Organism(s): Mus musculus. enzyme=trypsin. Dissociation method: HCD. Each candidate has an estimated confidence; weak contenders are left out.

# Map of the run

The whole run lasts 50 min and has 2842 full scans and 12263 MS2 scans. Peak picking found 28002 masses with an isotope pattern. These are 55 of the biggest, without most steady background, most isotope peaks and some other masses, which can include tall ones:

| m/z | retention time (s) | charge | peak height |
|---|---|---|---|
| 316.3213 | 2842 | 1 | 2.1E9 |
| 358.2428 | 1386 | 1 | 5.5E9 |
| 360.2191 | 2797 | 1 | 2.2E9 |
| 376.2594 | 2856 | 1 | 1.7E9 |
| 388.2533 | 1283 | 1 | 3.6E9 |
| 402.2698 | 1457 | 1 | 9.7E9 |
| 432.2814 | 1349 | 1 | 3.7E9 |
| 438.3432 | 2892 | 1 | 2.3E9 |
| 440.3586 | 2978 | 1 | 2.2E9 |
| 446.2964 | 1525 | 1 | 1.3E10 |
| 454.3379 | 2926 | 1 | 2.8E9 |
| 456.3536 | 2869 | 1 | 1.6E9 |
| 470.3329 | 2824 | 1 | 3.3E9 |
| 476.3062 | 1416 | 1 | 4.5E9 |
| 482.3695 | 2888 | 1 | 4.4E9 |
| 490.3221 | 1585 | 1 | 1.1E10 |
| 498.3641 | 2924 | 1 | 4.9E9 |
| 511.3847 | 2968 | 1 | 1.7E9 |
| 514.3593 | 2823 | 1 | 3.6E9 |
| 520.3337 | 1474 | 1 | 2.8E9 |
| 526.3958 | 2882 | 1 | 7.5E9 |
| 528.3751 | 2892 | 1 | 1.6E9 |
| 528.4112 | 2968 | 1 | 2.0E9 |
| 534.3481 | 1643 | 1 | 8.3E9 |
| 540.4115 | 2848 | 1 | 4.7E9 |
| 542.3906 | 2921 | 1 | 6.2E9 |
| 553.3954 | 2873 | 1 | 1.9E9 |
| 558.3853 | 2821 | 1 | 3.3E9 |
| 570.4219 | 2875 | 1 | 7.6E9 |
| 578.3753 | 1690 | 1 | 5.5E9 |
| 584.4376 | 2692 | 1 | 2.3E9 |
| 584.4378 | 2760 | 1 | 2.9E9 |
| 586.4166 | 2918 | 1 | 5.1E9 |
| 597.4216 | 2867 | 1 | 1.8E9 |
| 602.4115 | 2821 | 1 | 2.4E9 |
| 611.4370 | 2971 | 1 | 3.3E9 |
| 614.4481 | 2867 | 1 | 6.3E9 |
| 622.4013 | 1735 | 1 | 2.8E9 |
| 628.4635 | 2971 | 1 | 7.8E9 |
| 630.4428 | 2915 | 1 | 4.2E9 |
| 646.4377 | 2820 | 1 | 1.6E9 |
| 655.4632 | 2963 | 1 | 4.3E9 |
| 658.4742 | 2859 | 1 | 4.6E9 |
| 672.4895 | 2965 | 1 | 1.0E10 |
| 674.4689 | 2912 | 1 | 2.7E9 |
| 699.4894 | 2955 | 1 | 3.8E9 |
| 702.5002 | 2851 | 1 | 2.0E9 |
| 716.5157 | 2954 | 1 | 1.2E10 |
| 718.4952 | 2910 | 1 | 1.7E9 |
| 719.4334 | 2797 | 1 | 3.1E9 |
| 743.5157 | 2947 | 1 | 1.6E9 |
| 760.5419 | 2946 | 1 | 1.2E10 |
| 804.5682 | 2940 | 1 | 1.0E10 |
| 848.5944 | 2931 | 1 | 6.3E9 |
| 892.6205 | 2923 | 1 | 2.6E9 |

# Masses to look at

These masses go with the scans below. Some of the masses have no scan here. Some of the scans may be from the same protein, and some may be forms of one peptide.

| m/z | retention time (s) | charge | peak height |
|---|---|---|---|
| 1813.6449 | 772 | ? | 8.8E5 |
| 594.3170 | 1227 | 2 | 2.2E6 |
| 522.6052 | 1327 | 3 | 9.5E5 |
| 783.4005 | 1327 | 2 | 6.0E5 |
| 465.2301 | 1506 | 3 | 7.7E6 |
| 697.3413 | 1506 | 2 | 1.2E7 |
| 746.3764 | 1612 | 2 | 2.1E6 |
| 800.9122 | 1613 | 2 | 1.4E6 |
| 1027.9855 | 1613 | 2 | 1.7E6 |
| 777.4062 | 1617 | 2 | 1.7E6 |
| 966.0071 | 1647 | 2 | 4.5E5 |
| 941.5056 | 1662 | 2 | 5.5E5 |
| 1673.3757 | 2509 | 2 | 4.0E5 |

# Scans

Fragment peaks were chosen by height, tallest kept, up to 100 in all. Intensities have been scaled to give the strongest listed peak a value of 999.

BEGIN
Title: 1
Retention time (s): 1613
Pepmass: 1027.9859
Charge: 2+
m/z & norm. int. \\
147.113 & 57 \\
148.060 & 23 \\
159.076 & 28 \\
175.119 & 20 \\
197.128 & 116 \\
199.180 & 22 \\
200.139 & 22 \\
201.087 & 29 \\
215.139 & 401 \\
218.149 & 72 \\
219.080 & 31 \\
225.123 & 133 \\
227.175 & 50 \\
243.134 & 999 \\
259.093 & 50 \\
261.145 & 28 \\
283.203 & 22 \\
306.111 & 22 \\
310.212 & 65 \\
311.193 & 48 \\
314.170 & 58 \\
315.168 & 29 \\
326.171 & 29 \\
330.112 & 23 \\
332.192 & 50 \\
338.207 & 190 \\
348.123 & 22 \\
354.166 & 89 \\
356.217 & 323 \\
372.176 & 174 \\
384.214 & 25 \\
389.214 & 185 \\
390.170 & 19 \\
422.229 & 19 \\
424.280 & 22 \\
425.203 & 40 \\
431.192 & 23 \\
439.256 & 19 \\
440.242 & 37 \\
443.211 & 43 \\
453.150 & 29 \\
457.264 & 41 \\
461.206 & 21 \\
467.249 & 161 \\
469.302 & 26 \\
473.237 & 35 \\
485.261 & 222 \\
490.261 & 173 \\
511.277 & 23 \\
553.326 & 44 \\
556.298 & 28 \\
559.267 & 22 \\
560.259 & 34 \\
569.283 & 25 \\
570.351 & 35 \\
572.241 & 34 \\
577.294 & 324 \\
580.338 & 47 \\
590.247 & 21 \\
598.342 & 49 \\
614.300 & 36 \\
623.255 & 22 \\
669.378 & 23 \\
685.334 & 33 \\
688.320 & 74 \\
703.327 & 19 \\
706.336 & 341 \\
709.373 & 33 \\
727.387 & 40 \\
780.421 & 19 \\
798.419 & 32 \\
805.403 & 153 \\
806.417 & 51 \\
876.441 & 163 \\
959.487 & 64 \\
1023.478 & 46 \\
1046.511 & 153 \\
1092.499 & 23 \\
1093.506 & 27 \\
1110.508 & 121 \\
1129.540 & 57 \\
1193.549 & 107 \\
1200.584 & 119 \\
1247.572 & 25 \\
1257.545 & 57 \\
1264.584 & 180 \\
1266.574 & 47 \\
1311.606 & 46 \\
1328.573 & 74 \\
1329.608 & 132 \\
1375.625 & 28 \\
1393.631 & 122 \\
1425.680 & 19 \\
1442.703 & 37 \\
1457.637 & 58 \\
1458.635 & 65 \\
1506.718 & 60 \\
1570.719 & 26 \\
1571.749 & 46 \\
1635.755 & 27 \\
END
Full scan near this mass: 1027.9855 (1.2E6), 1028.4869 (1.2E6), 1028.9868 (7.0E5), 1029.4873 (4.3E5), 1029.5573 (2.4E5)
Fragment ions: y1 at 147.113, TG internal at 159.076, LL-CO internal at 199.180, y2-H2O at 200.139, EA internal at 201.087, a2 at 215.139, y2 at 218.149, AM[Oxidation] internal at 219.080, b2-H2O at 225.123, LL internal at 227.175, b2 at 243.134, AM[Oxidation]S internal at 306.111, LEA internal at 314.170, y3-NH3 at 315.168, EAM[Oxidation]-H2O internal at 330.112, y3 at 332.192, b3-H2O at 338.207, EAM[Oxidation] internal at 348.123, ELE-H2O internal at 354.166, b3 at 356.217, ELE internal at 372.176, y4 at 389.214, ELEA internal at 443.211, AM[Oxidation]SM[Oxidation] internal at 453.150, a4 at 457.264, LEAM[Oxidation] internal at 461.206, b4-H2O at 467.249, LLEL internal at 469.302, y5-NH3 at 473.237, b4 at 485.261, y5 at 490.261, a5 at 570.351, y6 at 577.294, b5-H2O at 580.338, b5 at 598.342, y7-H2O at 688.320, y7 at 706.336, b6-H2O at 709.373, b6 at 727.387, b7-H2O at 780.421, b7 at 798.419, y8 at 805.403, y9 at 876.441, y10 at 1023.478, y11-CH4SO at 1046.511, y11-H2O at 1092.499, y11-H2O M+1 at 1093.506, y11 at 1110.508, y12-CH4SO at 1193.549, y12 at 1257.545, y13-CH4SO at 1264.584, y13 at 1328.573, y14-CH4SO at 1393.631, y15-CH4SO at 1506.718, y15 at 1570.719, y16-CH4SO at 1635.755
Top candidate: ELLELEAM[Oxidation]SM[Oxidation]AVESTGNAK
Probability: 99%
Could also be: nothing close

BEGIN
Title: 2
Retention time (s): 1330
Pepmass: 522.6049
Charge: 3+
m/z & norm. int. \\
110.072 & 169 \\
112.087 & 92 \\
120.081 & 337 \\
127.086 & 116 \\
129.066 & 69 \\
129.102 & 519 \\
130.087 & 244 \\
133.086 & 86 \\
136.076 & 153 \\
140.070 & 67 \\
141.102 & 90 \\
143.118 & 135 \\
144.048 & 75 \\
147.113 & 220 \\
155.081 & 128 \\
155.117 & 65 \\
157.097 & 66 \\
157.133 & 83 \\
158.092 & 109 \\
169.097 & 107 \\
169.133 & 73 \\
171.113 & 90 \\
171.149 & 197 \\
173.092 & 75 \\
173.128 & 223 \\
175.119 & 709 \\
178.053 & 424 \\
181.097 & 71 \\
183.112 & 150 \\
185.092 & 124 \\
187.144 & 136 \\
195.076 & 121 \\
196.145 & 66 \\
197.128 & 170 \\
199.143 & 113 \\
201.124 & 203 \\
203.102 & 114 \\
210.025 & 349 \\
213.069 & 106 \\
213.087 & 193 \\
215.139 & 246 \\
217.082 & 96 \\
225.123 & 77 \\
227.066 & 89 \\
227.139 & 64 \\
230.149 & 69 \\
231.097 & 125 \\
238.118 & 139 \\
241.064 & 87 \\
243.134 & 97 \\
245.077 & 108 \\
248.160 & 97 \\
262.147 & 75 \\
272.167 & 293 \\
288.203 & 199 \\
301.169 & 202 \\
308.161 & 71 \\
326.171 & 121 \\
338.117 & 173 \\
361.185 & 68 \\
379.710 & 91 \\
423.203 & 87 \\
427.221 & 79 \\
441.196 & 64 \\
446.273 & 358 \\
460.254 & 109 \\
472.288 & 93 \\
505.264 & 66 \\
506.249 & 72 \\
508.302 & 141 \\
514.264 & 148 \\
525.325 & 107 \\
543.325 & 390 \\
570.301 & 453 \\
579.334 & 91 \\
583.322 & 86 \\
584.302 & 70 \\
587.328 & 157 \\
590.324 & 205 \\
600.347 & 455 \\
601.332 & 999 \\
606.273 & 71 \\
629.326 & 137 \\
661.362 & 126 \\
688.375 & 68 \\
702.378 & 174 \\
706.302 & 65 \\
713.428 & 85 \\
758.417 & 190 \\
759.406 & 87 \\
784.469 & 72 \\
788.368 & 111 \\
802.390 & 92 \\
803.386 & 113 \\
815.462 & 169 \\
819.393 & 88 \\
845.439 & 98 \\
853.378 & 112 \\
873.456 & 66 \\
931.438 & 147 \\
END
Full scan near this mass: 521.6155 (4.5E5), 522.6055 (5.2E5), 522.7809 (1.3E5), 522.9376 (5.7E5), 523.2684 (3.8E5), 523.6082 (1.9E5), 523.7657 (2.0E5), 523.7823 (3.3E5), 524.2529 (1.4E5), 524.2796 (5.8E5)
Fragment ions: imm R-NH3 at 112.087, imm F at 120.081, y1-NH3 at 158.092, y1 at 175.119, y5(2+) at 272.167, y2 at 288.203, y4 at 446.273, y5 at 543.325, y6-NH3 at 583.322, y6 at 600.347, y7 at 713.428, y8 at 784.469, b7 at 853.378
Top candidate: FKEM[Oxidation]TEALGPGTIR
Probability: 98%
Could also be: nothing close

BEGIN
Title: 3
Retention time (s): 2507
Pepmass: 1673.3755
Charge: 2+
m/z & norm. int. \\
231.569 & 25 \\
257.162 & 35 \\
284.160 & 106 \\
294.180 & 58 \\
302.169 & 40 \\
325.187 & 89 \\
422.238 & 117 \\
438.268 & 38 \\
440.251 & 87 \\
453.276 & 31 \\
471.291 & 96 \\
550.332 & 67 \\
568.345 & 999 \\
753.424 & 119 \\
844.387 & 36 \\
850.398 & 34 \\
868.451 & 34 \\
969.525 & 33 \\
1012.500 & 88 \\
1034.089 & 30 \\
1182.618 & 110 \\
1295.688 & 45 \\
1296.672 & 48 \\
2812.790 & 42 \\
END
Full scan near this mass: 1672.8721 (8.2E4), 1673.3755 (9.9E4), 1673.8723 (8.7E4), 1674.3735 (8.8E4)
Fragment ions: y2-H2O at 257.162, b3-H2O at 284.160, PPV internal at 294.180, b3 at 302.169, PIN internal at 325.187, QPPV internal at 422.238, PINL internal at 438.268, y4 at 471.291, y5 at 568.345, y7 at 753.424, y8 at 868.451, y10 at 1012.500, y12 at 1182.618, y13 at 1295.688
Top candidate: STLITDGSSPINLFNTAFGLLGLGSDGQPPVQK with an M+1 precursor
Probability: 90%
Could also be: nothing close

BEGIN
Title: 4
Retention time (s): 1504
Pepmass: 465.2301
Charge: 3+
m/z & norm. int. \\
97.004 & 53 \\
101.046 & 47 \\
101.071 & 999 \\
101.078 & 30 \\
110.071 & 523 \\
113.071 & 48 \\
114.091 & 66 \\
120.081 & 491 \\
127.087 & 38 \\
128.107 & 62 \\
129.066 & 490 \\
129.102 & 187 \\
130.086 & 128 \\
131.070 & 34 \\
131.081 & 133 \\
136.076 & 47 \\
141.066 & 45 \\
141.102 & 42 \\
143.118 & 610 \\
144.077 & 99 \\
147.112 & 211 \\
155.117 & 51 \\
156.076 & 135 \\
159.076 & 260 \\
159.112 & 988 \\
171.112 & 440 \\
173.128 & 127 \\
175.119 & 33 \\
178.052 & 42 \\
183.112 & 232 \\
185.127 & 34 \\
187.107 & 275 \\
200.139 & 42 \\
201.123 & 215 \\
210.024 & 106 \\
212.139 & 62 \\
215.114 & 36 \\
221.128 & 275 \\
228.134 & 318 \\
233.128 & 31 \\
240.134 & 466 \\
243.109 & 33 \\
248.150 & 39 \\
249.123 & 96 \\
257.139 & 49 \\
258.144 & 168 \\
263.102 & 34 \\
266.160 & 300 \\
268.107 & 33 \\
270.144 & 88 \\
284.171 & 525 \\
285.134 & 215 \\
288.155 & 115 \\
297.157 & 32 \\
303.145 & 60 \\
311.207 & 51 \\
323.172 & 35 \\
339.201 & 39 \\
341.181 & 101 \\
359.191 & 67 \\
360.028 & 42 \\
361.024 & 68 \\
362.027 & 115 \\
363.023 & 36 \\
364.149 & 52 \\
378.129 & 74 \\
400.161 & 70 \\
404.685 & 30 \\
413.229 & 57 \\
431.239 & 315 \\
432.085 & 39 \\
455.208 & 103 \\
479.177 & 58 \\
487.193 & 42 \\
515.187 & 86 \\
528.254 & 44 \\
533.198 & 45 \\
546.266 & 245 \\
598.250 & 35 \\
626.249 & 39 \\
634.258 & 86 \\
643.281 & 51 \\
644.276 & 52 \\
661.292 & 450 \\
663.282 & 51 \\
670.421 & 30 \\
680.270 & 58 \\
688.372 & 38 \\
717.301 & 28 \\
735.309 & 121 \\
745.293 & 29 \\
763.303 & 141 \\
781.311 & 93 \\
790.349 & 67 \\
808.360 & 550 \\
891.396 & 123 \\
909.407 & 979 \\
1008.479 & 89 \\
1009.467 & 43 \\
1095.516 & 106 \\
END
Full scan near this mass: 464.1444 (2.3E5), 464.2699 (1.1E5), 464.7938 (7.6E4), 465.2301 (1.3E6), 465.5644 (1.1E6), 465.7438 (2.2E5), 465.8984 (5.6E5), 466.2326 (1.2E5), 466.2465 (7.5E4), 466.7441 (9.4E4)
Fragment ions: a2 at 101.071, imm H at 110.071, imm F at 120.081, b2 at 129.066, y1-H2O at 129.102, y1-NH3 at 130.086, AS-CO internal at 131.081, AS-H2O internal at 141.066, AV-CO internal at 143.118, y1 at 147.112, AS internal at 159.076, SV-CO internal at 159.112, AV internal at 171.112, VT-CO internal at 173.128, VT-H2O internal at 183.112, SV internal at 187.107, a3 at 200.139, VT internal at 201.123, TF-CO internal at 221.128, b3 at 228.134, VAS-H2O internal at 240.134, TF internal at 249.123, FH-CO internal at 257.139, VAS internal at 258.144, FD internal at 263.102, y2-H2O at 266.160, SVT-H2O internal at 270.144, y2 at 284.171, FH internal at 285.134, SVT internal at 288.155, ASVT internal at 359.191, TFD internal at 364.149, FDD internal at 378.129, DFH internal at 400.161, y6(2+) at 404.685, y3-H2O at 413.229, y3 at 431.239, y7(2+) at 455.208, TFDD internal at 479.177, DDFH internal at 515.187, y4-H2O at 528.254, y4 at 546.266, y5-H2O at 643.281, y5 at 661.292, y6-H2O at 790.349, y6 at 808.360, y7-H2O at 891.396, y7 at 909.407, y8 at 1008.479, y9 at 1095.516
Top candidate: GAVASVTFDDFHK
Probability: 99%
Could also be: nothing close

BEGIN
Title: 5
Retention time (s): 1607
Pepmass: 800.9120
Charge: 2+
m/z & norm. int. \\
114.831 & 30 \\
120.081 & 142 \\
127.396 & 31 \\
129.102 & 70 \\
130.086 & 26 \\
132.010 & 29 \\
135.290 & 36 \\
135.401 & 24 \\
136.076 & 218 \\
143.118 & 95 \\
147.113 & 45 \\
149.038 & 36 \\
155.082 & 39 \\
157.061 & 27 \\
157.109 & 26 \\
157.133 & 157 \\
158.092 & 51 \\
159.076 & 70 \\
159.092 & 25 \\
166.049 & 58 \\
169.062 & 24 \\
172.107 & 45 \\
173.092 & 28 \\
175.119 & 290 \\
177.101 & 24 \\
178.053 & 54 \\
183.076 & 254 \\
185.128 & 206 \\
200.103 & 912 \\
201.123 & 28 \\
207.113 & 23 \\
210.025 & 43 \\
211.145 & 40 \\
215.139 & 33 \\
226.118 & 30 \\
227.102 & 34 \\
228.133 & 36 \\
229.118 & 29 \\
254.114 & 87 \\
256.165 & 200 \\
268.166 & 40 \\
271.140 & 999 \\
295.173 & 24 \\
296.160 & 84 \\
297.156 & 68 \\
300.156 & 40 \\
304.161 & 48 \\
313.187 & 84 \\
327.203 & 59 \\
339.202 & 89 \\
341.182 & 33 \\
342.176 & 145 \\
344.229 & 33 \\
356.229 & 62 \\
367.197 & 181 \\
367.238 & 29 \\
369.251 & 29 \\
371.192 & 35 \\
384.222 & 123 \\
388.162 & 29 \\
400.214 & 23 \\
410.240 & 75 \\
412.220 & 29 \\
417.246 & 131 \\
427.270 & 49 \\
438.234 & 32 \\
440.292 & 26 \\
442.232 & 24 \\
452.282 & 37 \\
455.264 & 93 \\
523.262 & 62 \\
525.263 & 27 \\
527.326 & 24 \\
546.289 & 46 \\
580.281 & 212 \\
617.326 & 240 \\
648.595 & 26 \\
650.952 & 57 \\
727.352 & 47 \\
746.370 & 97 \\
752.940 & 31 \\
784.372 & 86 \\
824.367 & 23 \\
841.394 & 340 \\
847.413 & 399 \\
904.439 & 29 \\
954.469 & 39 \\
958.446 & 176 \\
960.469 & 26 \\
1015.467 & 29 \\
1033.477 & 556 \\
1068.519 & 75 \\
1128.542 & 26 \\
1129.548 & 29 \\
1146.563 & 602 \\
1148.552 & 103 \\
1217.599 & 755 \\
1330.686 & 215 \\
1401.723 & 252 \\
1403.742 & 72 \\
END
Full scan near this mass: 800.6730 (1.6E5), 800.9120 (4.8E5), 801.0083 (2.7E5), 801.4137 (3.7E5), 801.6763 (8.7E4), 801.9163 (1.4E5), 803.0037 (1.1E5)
Fragment ions: y1-H2O at 157.109, AL-CO internal at 157.133, y1-NH3 at 158.092, a2 at 172.107, y1 at 175.119, b2-NH3 at 183.076, AL internal at 185.128, b2 at 200.103, b3-NH3 at 254.114, ALA internal at 256.165, b3 at 271.140, IE[Carbamidomethyl] internal at 300.156, y2 at 304.161, QAL internal at 313.187, a4 at 356.229, b4-NH3 at 367.197, ALAI internal at 369.251, AIE[Carbamidomethyl] internal at 371.192, b4 at 384.222, y3-NH3 at 400.214, y3 at 417.246, b5-NH3 at 438.234, b5 at 455.264, y4 at 546.289, y5 at 617.326, y6 at 746.370, y7 at 847.413, y8-H2O at 1015.467, y8 at 1033.477, y9-H2O at 1128.542, y9-NH3 at 1129.548, y9 at 1146.563, y10 at 1217.599, y11 at 1330.686, y12 at 1401.723
Top candidate: AQALAIE[Carbamidomethyl]TEAELER
Probability: 75%
Could also be: anything else, 25%

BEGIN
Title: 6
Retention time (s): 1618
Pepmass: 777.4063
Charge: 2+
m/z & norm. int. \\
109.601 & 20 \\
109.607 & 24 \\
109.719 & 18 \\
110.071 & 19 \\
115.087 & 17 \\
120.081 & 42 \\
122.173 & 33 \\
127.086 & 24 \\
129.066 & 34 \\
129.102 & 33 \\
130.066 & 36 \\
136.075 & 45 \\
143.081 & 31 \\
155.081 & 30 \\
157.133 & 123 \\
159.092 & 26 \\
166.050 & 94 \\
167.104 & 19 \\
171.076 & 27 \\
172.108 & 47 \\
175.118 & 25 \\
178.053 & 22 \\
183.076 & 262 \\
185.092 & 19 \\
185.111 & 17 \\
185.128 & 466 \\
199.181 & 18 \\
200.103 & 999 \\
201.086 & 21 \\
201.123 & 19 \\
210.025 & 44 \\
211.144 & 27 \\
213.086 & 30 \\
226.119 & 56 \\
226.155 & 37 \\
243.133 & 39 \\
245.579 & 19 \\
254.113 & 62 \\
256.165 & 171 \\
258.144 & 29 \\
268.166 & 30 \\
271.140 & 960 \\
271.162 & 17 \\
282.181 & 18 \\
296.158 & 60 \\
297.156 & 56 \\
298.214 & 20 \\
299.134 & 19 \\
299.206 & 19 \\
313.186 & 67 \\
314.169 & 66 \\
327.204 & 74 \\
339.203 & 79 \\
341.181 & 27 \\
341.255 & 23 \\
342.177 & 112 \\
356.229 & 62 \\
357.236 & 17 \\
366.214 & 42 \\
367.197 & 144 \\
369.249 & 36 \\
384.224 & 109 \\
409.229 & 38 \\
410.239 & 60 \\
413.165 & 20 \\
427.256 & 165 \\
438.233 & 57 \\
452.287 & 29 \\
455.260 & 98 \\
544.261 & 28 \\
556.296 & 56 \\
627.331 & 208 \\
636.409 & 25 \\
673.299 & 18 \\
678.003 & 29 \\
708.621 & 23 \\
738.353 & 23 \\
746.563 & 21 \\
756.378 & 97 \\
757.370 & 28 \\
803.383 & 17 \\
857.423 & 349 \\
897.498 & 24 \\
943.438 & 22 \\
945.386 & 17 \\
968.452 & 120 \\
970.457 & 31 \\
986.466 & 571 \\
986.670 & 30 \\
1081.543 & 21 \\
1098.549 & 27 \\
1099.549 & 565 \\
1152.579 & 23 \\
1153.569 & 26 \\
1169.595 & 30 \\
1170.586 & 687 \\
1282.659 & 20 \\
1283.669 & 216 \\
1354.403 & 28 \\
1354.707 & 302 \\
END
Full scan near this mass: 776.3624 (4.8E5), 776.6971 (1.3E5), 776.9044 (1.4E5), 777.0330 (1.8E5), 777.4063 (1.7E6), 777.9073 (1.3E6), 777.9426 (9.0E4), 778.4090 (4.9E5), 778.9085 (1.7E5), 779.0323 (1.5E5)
Fragment ions: a2 at 172.108, b2-NH3 at 183.076, y1 at 185.128, b2 at 200.103, EA internal at 201.086, IE internal at 243.133, b3-NH3 at 254.113, ALA internal at 256.165, b3 at 271.140, y2-H2O at 296.158, LAI internal at 298.214, QAL internal at 313.186, y2 at 314.169, a4 at 356.229, b4-H2O at 366.214, b4-NH3 at 367.197, ALAI internal at 369.249, b4 at 384.224, y3 at 427.256, b5-NH3 at 438.233, b5 at 455.260, y4 at 556.296, y5 at 627.331, y6 at 756.378, y7 at 857.423, y8-H2O at 968.452, y8 at 986.466, y9-H2O at 1081.543, y9 at 1099.549, y10-H2O at 1152.579, y10-NH3 at 1153.569, y10 at 1170.586, y11 at 1283.669, y12 at 1354.707
Top candidate: AQALAIETEAELER[Label:13C(6)15N(4)]
Probability: 99%
Could also be: nothing close

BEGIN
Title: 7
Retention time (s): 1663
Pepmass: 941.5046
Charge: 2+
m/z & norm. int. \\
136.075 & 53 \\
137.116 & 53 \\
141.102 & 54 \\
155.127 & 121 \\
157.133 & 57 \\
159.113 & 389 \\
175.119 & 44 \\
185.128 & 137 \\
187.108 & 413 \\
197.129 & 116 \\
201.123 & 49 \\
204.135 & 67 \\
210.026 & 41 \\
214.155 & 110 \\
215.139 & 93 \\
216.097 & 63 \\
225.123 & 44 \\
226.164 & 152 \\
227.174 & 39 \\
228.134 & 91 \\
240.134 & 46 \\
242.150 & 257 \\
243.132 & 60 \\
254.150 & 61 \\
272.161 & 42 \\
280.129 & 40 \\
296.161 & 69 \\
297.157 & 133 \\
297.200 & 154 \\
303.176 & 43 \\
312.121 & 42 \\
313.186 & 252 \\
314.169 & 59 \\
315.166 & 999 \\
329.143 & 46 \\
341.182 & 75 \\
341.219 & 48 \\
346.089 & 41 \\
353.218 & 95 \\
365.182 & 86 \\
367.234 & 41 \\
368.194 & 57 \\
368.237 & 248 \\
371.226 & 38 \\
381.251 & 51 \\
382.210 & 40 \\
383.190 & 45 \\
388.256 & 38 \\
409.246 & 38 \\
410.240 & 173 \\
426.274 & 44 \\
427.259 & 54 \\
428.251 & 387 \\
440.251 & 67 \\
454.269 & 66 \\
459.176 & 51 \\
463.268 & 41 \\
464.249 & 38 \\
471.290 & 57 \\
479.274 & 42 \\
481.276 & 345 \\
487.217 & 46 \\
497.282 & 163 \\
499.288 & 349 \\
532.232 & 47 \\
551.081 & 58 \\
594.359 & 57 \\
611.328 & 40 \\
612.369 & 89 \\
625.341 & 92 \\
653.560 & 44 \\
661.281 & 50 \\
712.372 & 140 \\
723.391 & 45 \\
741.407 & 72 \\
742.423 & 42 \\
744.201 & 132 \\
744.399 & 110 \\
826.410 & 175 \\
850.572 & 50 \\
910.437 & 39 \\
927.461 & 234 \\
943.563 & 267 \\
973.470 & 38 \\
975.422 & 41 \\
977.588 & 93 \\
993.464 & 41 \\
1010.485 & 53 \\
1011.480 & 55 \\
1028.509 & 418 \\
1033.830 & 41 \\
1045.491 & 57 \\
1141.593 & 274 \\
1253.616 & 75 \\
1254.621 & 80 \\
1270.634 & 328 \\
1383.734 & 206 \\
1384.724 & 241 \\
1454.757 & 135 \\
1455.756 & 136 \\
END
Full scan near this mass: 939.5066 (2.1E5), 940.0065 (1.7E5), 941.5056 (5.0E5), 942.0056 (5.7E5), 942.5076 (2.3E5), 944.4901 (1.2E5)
Fragment ions: y1-H2O at 137.116, y1 at 155.127, LA-CO internal at 157.133, a2 at 159.113, LA internal at 185.128, b2 at 187.108, IT-H2O internal at 197.129, QL-CO internal at 214.155, IT internal at 215.139, TN internal at 216.097, IE-H2O internal at 225.123, y2 at 226.164, VQ internal at 228.134, QL internal at 242.150, IE internal at 243.132, AIE-H2O internal at 296.161, b3-H2O at 297.157, y3 at 297.200, QLA internal at 313.186, AIE internal at 314.169, b3 at 315.166, QEA internal at 329.143, VQL internal at 341.219, y4 at 368.237, b4-H2O at 410.240, QLAI internal at 426.274, b4 at 428.251, a5 at 471.290, y5-H2O at 479.274, b5-H2O at 481.276, y5 at 497.282, b5 at 499.288, b6-H2O at 594.359, b6 at 612.369, y6 at 625.341, y7 at 712.372, b7 at 741.407, y8 at 826.410, y9-NH3 at 910.437, y9 at 927.461, y10-NH3 at 1011.480, y10 at 1028.509, y11 at 1141.593, y12-NH3 at 1253.616, y12-NH3 M+1 at 1254.621, y12 at 1270.634, y13 at 1383.734, y14 at 1454.757, y14 M+1 at 1455.756
Top candidate: SVQLAIEITTNSQEAAAK[Label:13C(6)15N(2)]
Probability: 99%
Could also be: nothing close

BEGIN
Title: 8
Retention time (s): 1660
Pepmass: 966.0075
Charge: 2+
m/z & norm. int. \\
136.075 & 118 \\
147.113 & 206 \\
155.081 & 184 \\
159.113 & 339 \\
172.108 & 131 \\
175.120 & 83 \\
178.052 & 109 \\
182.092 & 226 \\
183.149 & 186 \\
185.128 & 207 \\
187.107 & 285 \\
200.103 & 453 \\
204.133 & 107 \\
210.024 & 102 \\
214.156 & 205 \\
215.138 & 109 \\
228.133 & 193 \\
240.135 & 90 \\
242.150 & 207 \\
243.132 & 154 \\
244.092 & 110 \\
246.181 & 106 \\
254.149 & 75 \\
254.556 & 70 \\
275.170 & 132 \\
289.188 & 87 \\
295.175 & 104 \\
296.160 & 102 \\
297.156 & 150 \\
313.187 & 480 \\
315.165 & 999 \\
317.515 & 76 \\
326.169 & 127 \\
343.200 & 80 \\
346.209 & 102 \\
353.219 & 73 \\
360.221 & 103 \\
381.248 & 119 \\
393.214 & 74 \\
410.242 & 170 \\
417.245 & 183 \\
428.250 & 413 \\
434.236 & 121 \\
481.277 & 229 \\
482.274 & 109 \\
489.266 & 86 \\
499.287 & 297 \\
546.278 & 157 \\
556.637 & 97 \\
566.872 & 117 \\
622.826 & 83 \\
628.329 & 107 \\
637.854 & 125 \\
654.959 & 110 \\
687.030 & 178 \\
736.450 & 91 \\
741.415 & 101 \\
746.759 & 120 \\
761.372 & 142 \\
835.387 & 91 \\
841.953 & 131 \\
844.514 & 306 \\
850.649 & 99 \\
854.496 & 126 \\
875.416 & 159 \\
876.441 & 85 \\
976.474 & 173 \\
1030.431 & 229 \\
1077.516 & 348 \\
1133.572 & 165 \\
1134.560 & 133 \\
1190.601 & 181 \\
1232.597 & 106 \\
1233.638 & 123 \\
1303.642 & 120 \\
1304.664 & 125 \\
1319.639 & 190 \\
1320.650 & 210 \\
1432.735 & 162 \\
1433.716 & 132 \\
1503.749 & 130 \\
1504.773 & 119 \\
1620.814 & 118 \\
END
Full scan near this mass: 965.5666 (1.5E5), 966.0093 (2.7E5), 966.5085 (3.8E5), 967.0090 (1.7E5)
Fragment ions: a2 at 159.113, b2 at 187.107, y1 at 204.133, y2 at 275.170, b3-H2O at 297.156, QLA internal at 313.187, b3 at 315.165, y3 at 346.209, b4-H2O at 410.242, y4 at 417.245, b4 at 428.250, b5-H2O at 481.277, b5 at 499.287, b7 at 741.415, y7 at 761.372, b8 at 854.496, y8 at 875.416, y9 at 976.474, y10 at 1077.516, y11 at 1190.601, y12 at 1319.639, y12 M+1 at 1320.650, y13 at 1432.735, y14 at 1503.749
Top candidate: SVQLAIEITTNSQEAAAK[Carbamidomethyl]
Probability: 35%
Could also be: SVQLAIEITTNSQE[Carbamidomethyl]AAAK, 20%; anything else, 45%
The doubt is over which residue is modified.

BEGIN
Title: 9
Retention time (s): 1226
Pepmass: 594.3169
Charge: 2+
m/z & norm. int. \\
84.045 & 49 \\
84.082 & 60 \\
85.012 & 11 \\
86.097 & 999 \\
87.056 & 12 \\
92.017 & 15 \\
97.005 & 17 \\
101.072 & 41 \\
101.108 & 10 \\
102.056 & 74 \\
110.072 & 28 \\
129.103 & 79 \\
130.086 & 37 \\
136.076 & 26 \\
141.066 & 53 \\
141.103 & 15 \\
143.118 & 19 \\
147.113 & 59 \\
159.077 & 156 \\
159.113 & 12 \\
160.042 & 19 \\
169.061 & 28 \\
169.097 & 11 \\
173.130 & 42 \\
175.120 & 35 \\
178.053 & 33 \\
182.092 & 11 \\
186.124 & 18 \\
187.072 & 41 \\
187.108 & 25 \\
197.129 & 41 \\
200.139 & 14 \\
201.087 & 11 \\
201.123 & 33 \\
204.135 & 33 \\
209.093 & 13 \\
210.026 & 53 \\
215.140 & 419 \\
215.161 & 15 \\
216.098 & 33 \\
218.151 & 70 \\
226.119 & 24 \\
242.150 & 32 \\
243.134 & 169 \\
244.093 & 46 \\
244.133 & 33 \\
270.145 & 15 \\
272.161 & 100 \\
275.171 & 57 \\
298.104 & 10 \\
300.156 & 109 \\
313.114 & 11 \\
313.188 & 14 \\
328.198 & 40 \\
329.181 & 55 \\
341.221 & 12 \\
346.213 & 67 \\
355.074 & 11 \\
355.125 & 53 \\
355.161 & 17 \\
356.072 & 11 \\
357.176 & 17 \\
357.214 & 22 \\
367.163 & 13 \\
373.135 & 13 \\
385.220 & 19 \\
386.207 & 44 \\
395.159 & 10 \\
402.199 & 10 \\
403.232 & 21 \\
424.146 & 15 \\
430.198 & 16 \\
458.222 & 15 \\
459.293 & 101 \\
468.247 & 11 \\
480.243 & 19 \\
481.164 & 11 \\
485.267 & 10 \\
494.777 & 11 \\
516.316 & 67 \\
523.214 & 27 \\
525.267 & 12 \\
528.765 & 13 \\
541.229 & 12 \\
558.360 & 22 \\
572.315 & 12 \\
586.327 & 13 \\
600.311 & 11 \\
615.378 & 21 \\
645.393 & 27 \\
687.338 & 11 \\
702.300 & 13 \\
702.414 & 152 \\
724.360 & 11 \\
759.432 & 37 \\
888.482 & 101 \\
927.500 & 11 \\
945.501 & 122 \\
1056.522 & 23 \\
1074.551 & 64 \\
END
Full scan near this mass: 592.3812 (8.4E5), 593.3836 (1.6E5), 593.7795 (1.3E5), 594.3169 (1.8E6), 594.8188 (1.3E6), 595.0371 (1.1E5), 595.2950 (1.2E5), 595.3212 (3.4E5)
Fragment ions: imm E-H2O at 84.045, imm K-NH3 at 84.082, imm L/I at 86.097, imm Q at 101.072, imm K at 101.108, imm E at 102.056, y1-H2O at 129.103, y1-NH3 at 130.086, y1 at 147.113, EG-CO internal at 159.077, SV-CO internal at 159.113, EG-H2O internal at 169.061, SV-H2O internal at 169.097, EG internal at 187.072, SV internal at 187.108, y2-H2O at 200.139, y2-NH3 at 201.123, a2 at 215.140, GE[Carbamidomethyl]-CO internal at 216.098, y2 at 218.151, LQ internal at 242.150, b2 at 243.134, GE[Carbamidomethyl] internal at 244.093, a3 at 272.161, b3 at 300.156, LQA internal at 313.188, y3-H2O at 328.198, y3-NH3 at 329.181, VLQ internal at 341.221, y3 at 346.213, EGE[Carbamidomethyl]-H2O internal at 355.125, GSVL internal at 357.214, EGE[Carbamidomethyl] internal at 373.135, y4 at 459.293, y10-H2O(2+) at 528.765, y5 at 558.360, y6 at 645.393, y7 at 702.414, y8 at 888.482, y9 at 945.501, y10 at 1074.551
Top candidate: IEGE[Carbamidomethyl]GSVLQAK
Probability: 75%
Could also be: anything else, 25%

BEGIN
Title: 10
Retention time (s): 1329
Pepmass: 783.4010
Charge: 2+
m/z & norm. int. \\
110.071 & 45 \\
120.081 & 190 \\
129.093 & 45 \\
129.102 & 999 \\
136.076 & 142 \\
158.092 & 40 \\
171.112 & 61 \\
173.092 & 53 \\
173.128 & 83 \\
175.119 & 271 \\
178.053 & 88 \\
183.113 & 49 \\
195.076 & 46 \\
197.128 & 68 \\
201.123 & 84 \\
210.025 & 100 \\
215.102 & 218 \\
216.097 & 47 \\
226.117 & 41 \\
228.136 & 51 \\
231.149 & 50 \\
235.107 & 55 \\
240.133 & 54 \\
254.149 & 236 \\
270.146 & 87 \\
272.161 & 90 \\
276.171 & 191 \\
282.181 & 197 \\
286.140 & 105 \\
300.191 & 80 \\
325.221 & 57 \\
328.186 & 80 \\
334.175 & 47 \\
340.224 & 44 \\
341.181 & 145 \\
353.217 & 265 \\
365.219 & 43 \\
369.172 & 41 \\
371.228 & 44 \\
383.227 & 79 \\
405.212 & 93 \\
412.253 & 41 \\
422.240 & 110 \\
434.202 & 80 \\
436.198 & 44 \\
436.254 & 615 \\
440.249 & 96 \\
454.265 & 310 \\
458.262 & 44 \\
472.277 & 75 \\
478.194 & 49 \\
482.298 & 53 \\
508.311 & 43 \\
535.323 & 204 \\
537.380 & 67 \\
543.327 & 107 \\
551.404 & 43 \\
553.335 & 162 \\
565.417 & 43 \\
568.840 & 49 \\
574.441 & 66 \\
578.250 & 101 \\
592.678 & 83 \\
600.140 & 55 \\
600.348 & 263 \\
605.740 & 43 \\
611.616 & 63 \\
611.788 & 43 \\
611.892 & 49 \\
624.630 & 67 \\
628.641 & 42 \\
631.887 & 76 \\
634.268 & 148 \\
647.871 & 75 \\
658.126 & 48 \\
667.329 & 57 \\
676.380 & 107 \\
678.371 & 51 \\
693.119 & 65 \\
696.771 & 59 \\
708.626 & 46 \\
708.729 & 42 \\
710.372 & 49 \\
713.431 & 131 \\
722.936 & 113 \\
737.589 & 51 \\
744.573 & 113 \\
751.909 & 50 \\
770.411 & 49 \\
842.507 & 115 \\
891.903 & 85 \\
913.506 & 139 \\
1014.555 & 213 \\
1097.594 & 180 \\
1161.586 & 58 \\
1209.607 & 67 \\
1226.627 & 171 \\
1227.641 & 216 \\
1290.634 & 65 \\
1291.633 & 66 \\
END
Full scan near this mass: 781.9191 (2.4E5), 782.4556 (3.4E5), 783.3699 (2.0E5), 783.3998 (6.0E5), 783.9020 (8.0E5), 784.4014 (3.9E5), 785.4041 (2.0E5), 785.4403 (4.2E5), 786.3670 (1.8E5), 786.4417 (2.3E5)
Same neutral mass as scan 2, at another charge and at about the same time. Recurring here: scan 2's y1, y5, y6 and y7.
Fragment ions: imm F at 120.081, y1-NH3 at 158.092, y1 at 175.119, b2 at 276.171, b3 at 405.212, y5 at 543.327, y6 at 600.348, y7 at 713.431, y9 at 913.506, y10 at 1014.555, y11-CH4SO at 1097.594, y11 at 1161.586, y12-CH4SO at 1226.627, y12-CH4SO M+1 at 1227.641, y12 at 1290.634, y12 M+1 at 1291.633
Top candidate: FKEM[Oxidation]TEALGPGTIR
Probability: 99%
Could also be: nothing close

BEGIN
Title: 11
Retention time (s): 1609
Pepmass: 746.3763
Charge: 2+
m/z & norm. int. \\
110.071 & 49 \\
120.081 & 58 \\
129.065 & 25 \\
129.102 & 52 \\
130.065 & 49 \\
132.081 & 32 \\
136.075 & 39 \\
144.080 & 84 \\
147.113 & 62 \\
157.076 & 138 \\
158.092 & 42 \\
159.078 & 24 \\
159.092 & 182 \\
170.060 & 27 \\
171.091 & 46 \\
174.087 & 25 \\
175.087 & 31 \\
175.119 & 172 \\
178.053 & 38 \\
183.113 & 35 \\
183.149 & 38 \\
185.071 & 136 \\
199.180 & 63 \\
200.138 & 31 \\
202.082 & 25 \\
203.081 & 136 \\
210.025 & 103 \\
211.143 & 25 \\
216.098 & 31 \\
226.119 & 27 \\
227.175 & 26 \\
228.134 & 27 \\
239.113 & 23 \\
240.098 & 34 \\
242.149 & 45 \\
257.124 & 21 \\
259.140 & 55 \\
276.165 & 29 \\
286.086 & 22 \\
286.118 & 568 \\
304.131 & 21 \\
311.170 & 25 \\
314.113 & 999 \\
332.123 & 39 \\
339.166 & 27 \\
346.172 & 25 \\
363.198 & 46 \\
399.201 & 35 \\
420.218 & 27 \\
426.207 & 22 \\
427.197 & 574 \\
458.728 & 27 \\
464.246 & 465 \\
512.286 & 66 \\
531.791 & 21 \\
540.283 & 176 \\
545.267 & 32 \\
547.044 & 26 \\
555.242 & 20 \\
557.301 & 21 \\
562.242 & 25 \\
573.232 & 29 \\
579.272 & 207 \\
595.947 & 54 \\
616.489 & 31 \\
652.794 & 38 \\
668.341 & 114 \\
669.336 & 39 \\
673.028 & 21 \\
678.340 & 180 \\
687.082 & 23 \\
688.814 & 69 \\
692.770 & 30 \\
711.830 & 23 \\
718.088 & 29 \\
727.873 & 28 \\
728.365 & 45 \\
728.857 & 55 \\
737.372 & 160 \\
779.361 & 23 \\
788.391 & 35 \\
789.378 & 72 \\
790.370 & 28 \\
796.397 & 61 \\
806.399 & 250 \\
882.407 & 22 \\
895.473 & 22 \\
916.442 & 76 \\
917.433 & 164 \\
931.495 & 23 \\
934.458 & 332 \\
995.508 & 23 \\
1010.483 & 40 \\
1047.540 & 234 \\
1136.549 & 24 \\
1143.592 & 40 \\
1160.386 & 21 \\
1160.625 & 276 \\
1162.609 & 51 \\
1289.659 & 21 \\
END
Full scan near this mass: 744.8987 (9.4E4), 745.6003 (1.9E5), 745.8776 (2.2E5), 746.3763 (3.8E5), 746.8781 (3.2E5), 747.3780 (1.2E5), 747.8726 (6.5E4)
Fragment ions: -
Top candidate: unassigned

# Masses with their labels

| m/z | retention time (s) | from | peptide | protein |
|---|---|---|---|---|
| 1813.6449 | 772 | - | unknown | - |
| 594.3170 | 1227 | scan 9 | IEGE[Carbamidomethyl]GSVLQAK (uncertain) | Mvp, if the peptide is right |
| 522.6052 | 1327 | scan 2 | FKEM[Oxidation]TEALGPGTIR | Mvp |
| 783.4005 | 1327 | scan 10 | FKEM[Oxidation]TEALGPGTIR | Mvp |
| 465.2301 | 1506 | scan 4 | GAVASVTFDDFHK | Mvp |
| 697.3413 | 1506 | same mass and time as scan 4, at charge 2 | GAVASVTFDDFHK | Mvp |
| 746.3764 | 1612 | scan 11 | unknown | - |
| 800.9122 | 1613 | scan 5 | AQALAIE[Carbamidomethyl]TEAELER (uncertain) | Mvp, if the peptide is right |
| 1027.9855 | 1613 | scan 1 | ELLELEAM[Oxidation]SM[Oxidation]AVESTGNAK | Mvp |
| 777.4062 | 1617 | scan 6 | AQALAIETEAELER[Label:13C(6)15N(4)] | Mvp |
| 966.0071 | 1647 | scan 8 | SVQLAIEITTNSQEAAAK[Carbamidomethyl] (only a guess) | Mvp, if the peptide is right |
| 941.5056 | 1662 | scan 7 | SVQLAIEITTNSQEAAAK[Label:13C(6)15N(2)] | Mvp |
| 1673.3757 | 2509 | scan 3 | STLITDGSSPINLFNTAFGLLGLGSDGQPPVQK with an M+1 precursor | Mvp |

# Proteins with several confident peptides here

- Scans 1, 2, 3, 4, 6, 7 and 10: 6 peptides of Major vault protein (Mvp, Q9EQK5). These scans cover residues 581-593, 657-674, 705-723, 748-761, 795-808 and 829-861 of its 861 residues. Scans 5, 8 and 9 may belong here too.